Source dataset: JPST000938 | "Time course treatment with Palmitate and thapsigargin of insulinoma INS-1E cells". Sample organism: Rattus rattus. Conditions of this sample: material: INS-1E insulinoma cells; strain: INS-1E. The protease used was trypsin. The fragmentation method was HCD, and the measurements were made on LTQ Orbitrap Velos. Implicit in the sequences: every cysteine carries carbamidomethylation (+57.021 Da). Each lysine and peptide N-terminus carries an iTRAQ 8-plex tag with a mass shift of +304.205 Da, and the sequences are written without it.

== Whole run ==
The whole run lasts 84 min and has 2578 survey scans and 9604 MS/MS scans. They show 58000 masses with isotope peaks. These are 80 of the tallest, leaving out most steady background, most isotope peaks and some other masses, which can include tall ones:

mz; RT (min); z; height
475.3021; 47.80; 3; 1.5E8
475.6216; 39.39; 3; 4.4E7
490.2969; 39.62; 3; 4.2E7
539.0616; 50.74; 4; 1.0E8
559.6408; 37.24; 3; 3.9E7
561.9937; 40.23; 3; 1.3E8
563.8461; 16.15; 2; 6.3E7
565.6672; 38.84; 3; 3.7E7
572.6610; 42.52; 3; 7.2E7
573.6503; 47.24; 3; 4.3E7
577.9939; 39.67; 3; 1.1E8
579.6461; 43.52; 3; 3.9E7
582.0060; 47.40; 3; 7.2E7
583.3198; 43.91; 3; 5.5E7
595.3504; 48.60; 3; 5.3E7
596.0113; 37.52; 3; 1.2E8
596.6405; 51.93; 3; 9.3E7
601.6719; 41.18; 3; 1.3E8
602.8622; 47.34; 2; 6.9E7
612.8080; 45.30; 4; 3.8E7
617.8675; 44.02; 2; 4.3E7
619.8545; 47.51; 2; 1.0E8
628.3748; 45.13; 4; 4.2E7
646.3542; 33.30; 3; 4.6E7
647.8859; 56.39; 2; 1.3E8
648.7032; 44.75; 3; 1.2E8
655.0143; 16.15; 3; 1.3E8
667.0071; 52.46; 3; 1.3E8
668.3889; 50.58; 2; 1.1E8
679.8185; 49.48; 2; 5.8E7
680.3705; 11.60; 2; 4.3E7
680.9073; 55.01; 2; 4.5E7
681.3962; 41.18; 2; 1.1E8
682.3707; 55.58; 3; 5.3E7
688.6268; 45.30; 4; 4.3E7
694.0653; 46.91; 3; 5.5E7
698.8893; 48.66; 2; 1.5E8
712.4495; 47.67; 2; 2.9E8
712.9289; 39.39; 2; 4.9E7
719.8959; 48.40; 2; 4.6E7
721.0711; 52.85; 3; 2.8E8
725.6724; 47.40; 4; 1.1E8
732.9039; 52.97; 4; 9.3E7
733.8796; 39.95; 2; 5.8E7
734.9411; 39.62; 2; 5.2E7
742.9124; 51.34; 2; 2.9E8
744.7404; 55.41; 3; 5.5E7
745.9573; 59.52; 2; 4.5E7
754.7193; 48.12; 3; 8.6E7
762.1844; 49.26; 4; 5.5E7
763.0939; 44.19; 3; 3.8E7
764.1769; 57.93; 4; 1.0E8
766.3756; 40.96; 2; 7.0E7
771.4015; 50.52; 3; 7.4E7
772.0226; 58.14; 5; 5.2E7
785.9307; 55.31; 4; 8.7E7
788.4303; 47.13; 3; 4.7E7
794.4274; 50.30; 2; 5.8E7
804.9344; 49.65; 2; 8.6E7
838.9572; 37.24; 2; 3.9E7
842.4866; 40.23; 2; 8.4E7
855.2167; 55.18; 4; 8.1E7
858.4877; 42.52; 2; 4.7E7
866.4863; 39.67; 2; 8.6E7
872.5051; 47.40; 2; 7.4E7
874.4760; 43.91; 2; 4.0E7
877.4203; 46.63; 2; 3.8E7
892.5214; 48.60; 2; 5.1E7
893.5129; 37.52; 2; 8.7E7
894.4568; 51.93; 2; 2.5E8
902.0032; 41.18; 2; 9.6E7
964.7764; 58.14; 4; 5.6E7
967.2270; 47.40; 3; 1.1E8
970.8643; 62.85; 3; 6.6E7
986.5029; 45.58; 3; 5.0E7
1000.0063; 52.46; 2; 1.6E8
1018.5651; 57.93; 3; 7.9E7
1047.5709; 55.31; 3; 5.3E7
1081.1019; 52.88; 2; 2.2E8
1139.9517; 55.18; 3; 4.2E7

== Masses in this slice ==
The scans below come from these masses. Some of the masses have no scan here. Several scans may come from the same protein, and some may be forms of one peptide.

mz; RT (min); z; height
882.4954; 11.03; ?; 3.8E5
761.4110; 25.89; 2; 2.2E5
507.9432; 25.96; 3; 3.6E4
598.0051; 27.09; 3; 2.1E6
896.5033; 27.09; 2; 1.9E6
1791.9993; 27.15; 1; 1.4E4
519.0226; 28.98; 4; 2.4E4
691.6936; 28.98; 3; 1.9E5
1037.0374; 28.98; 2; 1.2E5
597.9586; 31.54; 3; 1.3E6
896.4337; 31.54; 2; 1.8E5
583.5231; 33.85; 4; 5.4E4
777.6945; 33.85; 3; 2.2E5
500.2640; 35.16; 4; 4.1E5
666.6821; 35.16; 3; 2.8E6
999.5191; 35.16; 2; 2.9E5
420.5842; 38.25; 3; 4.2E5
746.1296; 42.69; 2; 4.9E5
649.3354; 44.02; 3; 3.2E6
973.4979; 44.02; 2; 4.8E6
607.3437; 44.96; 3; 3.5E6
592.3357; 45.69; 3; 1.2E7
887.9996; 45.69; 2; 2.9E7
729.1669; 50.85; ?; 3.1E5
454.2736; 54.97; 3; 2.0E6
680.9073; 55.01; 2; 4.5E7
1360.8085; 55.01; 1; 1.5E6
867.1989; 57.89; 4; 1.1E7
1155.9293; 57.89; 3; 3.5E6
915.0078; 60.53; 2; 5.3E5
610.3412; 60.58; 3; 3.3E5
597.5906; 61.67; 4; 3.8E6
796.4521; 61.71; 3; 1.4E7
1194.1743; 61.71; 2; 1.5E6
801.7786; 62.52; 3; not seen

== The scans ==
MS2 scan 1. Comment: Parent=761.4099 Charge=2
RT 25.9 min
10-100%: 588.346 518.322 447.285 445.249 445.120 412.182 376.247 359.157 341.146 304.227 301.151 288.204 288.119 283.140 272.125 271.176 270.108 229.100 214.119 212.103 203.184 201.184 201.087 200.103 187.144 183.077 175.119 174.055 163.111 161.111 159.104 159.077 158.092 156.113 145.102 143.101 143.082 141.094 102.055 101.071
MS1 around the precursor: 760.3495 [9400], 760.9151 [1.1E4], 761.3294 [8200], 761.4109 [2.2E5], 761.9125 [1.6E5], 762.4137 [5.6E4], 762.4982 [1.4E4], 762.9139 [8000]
Sequence: AAAESAEAQTIR
Posterior probability: 99%
Peaks accounted for: imm. Q 101.071; imm. E 102.055; y1-NH3 158.092; y1 175.119; int AES-H2O 270.108; y2-NH3 271.176; int AAE 272.125; int AQT-H2O 283.140; int AES 288.119; y2 288.204; int AQT 301.151; int AAES 359.157; b1 376.247; b2 447.285; b3 518.322; y5 588.346

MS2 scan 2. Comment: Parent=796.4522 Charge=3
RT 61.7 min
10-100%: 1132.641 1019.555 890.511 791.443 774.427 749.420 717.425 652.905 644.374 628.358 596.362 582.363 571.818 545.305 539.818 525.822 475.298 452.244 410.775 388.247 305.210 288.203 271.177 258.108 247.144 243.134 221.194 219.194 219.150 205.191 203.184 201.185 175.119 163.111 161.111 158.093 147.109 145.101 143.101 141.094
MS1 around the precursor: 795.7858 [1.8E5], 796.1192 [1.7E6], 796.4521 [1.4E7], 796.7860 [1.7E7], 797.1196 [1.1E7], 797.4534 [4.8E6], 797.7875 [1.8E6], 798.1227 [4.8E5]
Sequence: M[Oxidation]KEEIIEVFVQELR
Posterior probability: 99%
Peaks accounted for: y1-NH3 158.093; y1 175.119; int VF-CO 219.150; int EI 243.134; int VF 247.144; int QE 258.108; y2-NH3 271.177; y2 288.203; whole tag 305.210; b1 452.244; y4 545.305; b4 2+ 571.818; b5 2+ 628.358; y5 644.374; b7 2+ 749.420; y6 791.443; y7 890.511; y8 1019.555; y9 1132.641

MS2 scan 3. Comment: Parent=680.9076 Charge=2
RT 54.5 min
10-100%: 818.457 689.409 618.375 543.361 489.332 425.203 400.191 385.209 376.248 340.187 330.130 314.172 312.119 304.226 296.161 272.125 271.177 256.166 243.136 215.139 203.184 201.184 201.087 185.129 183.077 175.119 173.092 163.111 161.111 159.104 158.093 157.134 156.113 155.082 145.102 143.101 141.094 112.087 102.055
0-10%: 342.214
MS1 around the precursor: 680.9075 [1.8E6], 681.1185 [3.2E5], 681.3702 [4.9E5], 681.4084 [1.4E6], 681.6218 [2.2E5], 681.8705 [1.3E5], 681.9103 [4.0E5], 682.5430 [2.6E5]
Sequence: ALEAELAALR
Posterior probability: 99%
Peaks accounted for: imm. E 102.055; imm. R-NH3 112.087; y1-NH3 158.093; y1 175.119; int LAA 256.166; y2-NH3 271.177; int LEA-H2O 296.161; int EAE-H2O 312.119; int LEA 314.172; int EAE 330.130; y3-NH3 342.214; b1 376.248; int AELA 385.209; b2 489.332; y5 543.361; b3 618.375; b4 689.409; b5 818.457

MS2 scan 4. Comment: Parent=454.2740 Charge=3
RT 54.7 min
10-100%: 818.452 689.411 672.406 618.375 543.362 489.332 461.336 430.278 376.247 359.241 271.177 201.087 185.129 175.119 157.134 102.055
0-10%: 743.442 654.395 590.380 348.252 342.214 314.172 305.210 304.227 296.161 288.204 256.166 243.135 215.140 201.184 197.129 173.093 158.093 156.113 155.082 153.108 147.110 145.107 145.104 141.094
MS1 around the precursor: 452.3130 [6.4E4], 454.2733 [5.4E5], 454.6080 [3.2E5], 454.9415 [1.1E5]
The same neutral mass as scan 3, in a different charge state and at about the same time. Shared peaks include scan 3's b1, b2, b3, b4, b5, y1 and y5.
Sequence: ALEAELAALR
Posterior probability: 99%
Peaks accounted for: imm. E 102.055; int LA-CO 157.134; y1-NH3 158.093; int EA-CO 173.093; y1 175.119; int LA 185.129; int EA 201.087; int LE-CO 215.140; int LE 243.135; int LAA 256.166; y2-NH3 271.177; y2 288.204; int LEA-H2O 296.161; whole tag 305.210; int LEA 314.172; y3-NH3 342.214; a1 348.252; y3 359.241; b1 376.247; y4 430.278; a2 461.336; b2 489.332; y5 543.362; a3 590.380; b3 618.375; y6-H2O 654.395; y6 672.406; b4 689.411; y7 743.442; b5 818.452

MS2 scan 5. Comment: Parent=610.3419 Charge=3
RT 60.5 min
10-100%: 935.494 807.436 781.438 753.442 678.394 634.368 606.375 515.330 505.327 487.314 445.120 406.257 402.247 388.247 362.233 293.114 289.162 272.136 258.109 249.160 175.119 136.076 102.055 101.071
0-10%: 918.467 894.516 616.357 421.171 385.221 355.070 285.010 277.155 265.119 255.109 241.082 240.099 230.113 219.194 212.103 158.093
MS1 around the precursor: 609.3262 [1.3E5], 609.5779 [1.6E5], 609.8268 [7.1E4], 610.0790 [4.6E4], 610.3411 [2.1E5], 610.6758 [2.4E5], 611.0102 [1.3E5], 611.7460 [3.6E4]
Sequence: TVEFLQEYIINR
Posterior probability: 99%
Peaks accounted for: imm. Q 101.071; imm. E 102.055; imm. Y 136.076; y1-NH3 158.093; y1 175.119; int QE-CO 230.113; int QE-H2O 240.099; int YI-CO 249.160; int QE 258.109; int EY-CO 265.119; y2-NH3 272.136; int YI 277.155; y2 289.162; int EY 293.114; y3-NH3 385.221; y3 402.247; b1 406.257; int QEY 421.171; b2-H2O 487.314; b2 505.327; y4 515.330; a3 606.375; b3-H2O 616.357; b3 634.368; y5 678.394; a4 753.442; b4 781.438; y6 807.436; b5 894.516; y7-NH3 918.467; y7 935.494

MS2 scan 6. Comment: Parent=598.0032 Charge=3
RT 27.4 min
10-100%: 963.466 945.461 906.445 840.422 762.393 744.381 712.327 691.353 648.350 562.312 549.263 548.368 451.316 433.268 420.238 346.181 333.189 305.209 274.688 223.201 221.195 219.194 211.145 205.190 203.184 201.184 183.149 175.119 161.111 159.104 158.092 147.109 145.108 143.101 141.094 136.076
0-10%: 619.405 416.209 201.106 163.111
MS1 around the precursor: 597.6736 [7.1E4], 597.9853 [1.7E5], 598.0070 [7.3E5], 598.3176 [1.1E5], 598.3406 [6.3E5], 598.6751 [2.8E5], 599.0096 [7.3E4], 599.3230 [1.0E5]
Sequence: QEEASGGPLAPK
Posterior probability: 99%
Peaks accounted for: int PL-CO 183.149; int PL 211.145; y2 2+ 274.688; whole tag 305.209; b1 433.268; y1 451.316; y2 548.368; b2 562.312; y3 619.405; b3 691.353; b4-H2O 744.381; b4 762.393; b6 906.445; b7-H2O 945.461; b7 963.466
Likely co-fragmented peptide: DLDKYSESAR, charge 3, m/z 597.99; its peaks: y1 175.119; y3 333.189; y5 549.263; b3 648.350; y6 712.327

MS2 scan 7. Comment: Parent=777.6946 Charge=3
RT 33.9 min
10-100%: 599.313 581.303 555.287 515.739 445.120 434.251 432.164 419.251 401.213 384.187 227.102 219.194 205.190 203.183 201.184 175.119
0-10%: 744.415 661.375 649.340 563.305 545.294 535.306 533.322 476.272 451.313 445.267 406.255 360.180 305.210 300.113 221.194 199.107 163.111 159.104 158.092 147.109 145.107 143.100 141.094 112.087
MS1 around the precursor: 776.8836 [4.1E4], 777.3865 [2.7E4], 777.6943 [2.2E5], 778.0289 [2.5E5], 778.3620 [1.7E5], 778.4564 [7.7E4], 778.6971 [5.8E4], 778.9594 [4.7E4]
Sequence: NGSFGGTFNDCRDPTPER
Posterior probability: 90%
Peaks accounted for: imm. R-NH3 112.087; y1-NH3 158.092; y1 175.119; int PT 199.107; int PE 227.102; whole tag 305.210; y3-NH3 384.187; y3 401.213; b1 419.251; int DCR 432.164; b2 476.272; y8 2+ 515.739; a3 535.306; b3-H2O 545.294; b3 563.305; y5-H2O 581.303; y5 599.313

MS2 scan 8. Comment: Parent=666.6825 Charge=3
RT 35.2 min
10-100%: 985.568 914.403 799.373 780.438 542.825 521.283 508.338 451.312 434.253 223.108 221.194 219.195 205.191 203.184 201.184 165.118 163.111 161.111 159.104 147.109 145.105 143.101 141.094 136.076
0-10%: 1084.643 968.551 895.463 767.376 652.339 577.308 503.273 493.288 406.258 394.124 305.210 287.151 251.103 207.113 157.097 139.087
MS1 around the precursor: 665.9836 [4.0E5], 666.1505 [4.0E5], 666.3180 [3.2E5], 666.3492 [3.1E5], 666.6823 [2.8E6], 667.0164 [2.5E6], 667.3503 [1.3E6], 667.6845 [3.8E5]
Sequence: ESYDDVSSFRGK
Posterior probability: 99%
Peaks accounted for: imm. Y 136.076; whole tag 305.210; int YDD 394.124; y4 2+ 406.258; b1 434.253; y1 451.312; y6 2+ 493.288; b2-H2O 503.273; y2 508.338; b2 521.283; y7 2+ 542.825; b4 799.373; b5 914.403; y6-NH3 968.551; y6 985.568; y7 1084.643

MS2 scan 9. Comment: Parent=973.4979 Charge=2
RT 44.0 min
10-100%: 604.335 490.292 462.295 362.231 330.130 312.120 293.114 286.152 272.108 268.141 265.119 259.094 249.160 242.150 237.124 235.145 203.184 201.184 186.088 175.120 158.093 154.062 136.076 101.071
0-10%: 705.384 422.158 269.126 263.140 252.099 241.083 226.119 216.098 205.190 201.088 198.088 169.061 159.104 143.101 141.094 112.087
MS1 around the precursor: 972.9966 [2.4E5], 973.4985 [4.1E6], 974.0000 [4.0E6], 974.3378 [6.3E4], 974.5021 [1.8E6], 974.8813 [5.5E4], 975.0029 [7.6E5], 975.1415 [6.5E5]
Sequence: GQNTYEEAAVYIQR
Posterior probability: 90%
Peaks accounted for: imm. Q 101.071; imm. R-NH3 112.087; imm. Y 136.076; y1-NH3 158.093; y1 175.120; int NT-H2O 198.088; int EA 201.088; int NT 216.098; int VY-CO 235.145; int TY-CO 237.124; int EE-H2O 241.083; int IQ 242.150; int EE 259.094; int VY 263.140; int TY 265.119; y2-NH3 286.152; int YE 293.114; int EEA-H2O 312.120; int EEA 330.130; b1 362.231; int YEE 422.158; a2 462.295; b2 490.292; b3 604.335; b4 705.384

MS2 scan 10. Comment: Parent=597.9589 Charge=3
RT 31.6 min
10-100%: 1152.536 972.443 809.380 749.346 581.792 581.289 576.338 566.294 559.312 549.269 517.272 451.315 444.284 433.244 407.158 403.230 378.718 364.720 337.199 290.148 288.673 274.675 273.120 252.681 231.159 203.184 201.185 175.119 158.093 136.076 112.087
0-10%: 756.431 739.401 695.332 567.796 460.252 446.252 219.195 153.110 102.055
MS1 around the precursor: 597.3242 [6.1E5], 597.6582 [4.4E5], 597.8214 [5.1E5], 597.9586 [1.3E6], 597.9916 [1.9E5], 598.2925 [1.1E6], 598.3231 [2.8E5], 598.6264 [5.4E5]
Sequence: RDPM[Oxidation]YNEYLDR
Posterior probability: 99%
Peaks accounted for: imm. E 102.055; imm. R-NH3 112.087; imm. Y 136.076; y1-NH3 158.093; y1 175.119; b1 2+ 231.159; y2-NH3 273.120; b2 2+ 288.673; y2 290.148; b3 2+ 337.199; y3 403.230; int YNE 407.158; b6 2+ 549.269; b2-NH3 559.312; y4 566.294; b2 576.338; y5 695.332; b4-CH4SO 756.431; y6 809.380; y7 972.443; y9-CH4SO 1152.536

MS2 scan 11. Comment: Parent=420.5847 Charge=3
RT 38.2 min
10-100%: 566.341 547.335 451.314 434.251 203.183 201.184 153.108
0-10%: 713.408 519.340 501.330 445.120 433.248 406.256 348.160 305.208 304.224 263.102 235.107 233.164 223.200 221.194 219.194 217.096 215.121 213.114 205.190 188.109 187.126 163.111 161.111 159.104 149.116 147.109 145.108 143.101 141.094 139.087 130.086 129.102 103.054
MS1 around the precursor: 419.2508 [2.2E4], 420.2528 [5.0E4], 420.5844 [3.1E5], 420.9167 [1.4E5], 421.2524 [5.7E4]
Sequence: no reliable match

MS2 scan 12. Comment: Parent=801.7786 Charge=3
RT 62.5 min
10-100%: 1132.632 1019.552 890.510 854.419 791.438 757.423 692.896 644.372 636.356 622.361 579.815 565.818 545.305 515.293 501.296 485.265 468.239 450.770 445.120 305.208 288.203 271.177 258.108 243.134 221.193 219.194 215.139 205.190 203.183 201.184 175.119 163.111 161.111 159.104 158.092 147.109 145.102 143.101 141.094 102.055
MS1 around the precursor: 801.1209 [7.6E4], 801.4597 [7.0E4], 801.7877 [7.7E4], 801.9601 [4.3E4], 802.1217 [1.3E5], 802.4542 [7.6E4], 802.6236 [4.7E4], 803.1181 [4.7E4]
Against scan 2, the neutral mass is about 15.98 Da heavier. Recurring here: scan 2's y1, y2, y4, y5, y6, y7, y8 and y9. Shifted by that mass, divided by the ion's charge: that scan's b4 2+ to 579.815, b5 2+ to 636.356, b7 2+ to 757.423.
Sequence: M[Dioxidation]KEEIIEVFVQELR
Posterior probability: 90%
Peaks accounted for: imm. E 102.055; y1-NH3 158.092; y1 175.119; int EI-CO 215.139; int EI 243.134; int QE 258.108; y2-NH3 271.177; y2 288.203; whole tag 305.208; b2 2+ 450.770; b1 468.239; int EEII 485.265; b3 2+ 515.293; y4 545.305; b4 2+ 579.815; b5 2+ 636.356; y5 644.372; b6 2+ 692.896; b7 2+ 757.423; y6 791.438; y7 890.510; y8 1019.552; y9 1132.632

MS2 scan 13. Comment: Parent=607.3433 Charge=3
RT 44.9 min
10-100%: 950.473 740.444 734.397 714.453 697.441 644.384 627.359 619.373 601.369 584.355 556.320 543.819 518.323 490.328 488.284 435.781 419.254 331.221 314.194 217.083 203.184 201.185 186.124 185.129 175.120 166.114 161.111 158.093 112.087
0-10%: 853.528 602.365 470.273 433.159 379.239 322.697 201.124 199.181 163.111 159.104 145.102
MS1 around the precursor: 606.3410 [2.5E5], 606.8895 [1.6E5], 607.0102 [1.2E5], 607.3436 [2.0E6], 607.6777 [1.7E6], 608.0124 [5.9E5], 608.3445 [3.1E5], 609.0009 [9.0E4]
Sequence: NVTDTDILALERR
Posterior probability: 99%
Peaks accounted for: imm. R-NH3 112.087; y1-NH3 158.093; y2 2+ 166.114; y1 175.120; int LA 185.129; int VT 201.124; int TD 217.083; y2-NH3 314.194; y5 2+ 322.697; y2 331.221; y6 2+ 379.239; b1 419.254; int TDTD 433.159; y7 2+ 435.781; int ALER 470.273; a2 490.328; b2 518.323; y9 2+ 543.819; y4-NH3 556.320; b3 619.373; y5-NH3 627.359; y5 644.384; b4 734.397; y6-NH3 740.444; y7-NH3 853.528; b6 950.473

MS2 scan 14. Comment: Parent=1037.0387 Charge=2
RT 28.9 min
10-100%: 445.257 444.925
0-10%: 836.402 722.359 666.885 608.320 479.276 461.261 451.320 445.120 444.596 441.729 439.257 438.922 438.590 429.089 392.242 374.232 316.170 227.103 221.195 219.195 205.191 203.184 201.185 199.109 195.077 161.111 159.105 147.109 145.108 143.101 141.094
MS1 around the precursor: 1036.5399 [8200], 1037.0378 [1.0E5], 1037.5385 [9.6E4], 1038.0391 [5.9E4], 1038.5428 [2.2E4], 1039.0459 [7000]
Sequence: SSENNSLNPEVM[Oxidation]K
Posterior probability: 90%
Peaks accounted for: b1 392.242; y1 451.320; b2-H2O 461.261; b2 479.276; b3 608.320; b4 722.359; b5 836.402

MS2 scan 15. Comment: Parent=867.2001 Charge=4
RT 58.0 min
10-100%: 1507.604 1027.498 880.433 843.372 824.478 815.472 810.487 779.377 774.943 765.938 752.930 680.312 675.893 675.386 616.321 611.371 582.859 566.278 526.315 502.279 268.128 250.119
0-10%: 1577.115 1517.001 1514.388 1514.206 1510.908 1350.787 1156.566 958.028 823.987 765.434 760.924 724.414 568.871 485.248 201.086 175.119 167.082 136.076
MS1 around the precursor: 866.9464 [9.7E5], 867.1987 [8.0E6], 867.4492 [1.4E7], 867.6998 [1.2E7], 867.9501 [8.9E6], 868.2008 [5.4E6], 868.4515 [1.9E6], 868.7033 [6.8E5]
Sequence: EKNAIGEPTVPSTLAEEFTYNPFM[Oxidation]R
Posterior probability: 90%
Peaks accounted for: imm. Y 136.076; y1 175.119; int AE 201.086; y4-CH4SO 502.279; b4 2+ 526.315; y4 566.278; b5 2+ 582.859; b6 2+ 611.371; y5-CH4SO 616.321; b7 2+ 675.893; y5 680.312; b8 2+ 724.414; b9-H2O 2+ 765.938; b9 2+ 774.943; y6-CH4SO 779.377; b10-H2O 2+ 815.472; b10 2+ 824.478; y6 843.372; y7-CH4SO 880.433; b13-H2O 2+ 958.028; y8-CH4SO 1027.498; b7 1350.787

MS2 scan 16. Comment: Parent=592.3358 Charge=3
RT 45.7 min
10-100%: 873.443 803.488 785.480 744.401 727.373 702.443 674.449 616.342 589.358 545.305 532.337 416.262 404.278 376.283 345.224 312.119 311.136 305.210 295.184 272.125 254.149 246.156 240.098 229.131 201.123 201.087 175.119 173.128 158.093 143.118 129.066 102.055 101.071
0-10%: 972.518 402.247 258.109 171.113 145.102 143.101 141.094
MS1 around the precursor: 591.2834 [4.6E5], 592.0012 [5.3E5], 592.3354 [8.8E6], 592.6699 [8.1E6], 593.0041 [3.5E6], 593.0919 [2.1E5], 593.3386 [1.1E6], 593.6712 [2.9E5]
Sequence: VQGLTVEQAEAVAR
Posterior probability: 99%
Peaks accounted for: imm. Q 101.071; imm. E 102.055; int GL-CO 143.118; y1-NH3 158.093; int GL 171.113; int TV-CO 173.128; y1 175.119; int AE 201.087; int TV 201.123; y2-NH3 229.131; int EQ-H2O 240.098; y2 246.156; int EQ 258.109; int AEA 272.125; whole tag 305.210; y3 345.224; a1 376.283; b1 404.278; y4 416.262; b2 532.337; y5 545.305; b3 589.358; y6 616.342; a4 674.449; b4 702.443; y7-NH3 727.373; y7 744.401; b5-H2O 785.480; b5 803.488; y8 873.443; y9 972.518

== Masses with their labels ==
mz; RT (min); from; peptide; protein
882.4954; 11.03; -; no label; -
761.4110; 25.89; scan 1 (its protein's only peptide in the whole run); AAAESAEAQTIR; Tox3 (rests on one peptide)
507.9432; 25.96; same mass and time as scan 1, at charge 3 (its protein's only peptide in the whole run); AAAESAEAQTIR; Tox3 (rests on one peptide)
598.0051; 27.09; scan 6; QEEASGGPLAPK; Vasp
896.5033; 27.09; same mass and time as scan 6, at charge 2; QEEASGGPLAPK; Vasp
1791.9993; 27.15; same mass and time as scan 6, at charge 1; QEEASGGPLAPK; Vasp
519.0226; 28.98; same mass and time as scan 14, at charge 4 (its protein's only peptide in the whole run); SSENNSLNPEVM[Oxidation]K; Cdyl (rests on one peptide)
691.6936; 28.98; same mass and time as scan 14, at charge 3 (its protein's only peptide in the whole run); SSENNSLNPEVM[Oxidation]K; Cdyl (rests on one peptide)
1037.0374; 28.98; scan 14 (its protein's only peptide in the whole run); SSENNSLNPEVM[Oxidation]K; Cdyl (rests on one peptide)
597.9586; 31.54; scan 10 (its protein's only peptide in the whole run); RDPM[Oxidation]YNEYLDR; Get4 (rests on one peptide)
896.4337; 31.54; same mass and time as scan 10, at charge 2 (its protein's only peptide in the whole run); RDPM[Oxidation]YNEYLDR; Get4 (rests on one peptide)
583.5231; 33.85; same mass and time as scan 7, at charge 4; NGSFGGTFNDCRDPTPER; Akap8
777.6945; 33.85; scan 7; NGSFGGTFNDCRDPTPER; Akap8
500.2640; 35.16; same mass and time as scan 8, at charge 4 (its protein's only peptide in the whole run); ESYDDVSSFRGK; Ebna1bp2 (rests on one peptide)
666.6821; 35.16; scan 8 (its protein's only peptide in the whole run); ESYDDVSSFRGK; Ebna1bp2 (rests on one peptide)
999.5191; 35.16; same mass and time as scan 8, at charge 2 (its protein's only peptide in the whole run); ESYDDVSSFRGK; Ebna1bp2 (rests on one peptide)
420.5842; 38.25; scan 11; no label; -
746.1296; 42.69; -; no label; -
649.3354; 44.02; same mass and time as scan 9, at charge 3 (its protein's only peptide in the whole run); GQNTYEEAAVYIQR; Gnaz (rests on one peptide)
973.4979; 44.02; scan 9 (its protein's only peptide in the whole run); GQNTYEEAAVYIQR; Gnaz (rests on one peptide)
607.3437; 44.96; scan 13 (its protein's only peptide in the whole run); NVTDTDILALERR; Gpr89b (rests on one peptide)
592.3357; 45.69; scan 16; VQGLTVEQAEAVAR; Dync1h1
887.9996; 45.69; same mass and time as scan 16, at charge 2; VQGLTVEQAEAVAR; Dync1h1
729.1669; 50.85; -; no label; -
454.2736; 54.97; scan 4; ALEAELAALR; Ina
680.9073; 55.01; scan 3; ALEAELAALR; Ina
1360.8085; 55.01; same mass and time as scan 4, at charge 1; ALEAELAALR; Ina
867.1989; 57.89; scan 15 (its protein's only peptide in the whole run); EKNAIGEPTVPSTLAEEFTYNPFM[Oxidation]R; Hagh (rests on one peptide)
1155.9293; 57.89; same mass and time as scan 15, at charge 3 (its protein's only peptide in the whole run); EKNAIGEPTVPSTLAEEFTYNPFM[Oxidation]R; Hagh (rests on one peptide)
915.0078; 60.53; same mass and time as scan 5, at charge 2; TVEFLQEYIINR; Akap8
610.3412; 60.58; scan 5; TVEFLQEYIINR; Akap8
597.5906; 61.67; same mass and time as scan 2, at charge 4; M[Oxidation]KEEIIEVFVQELR; Vasp
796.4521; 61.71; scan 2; M[Oxidation]KEEIIEVFVQELR; Vasp
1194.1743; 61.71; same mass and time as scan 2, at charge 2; M[Oxidation]KEEIIEVFVQELR; Vasp
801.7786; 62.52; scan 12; M[Dioxidation]KEEIIEVFVQELR; Vasp

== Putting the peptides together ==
- Scans 2, 6 and 12: 2 peptides of Vasodilator-stimulated phosphoprotein (Vasp, F7EWC1, Rattus norvegicus). These scans cover residues 312-323 and 433-446 of its 451 residues.
- Scans 5 and 7: 2 peptides of A-kinase anchor protein 8 (Akap8, Q63014, Rattus norvegicus). These scans cover residues 163-180 and 427-438 of its 687 residues.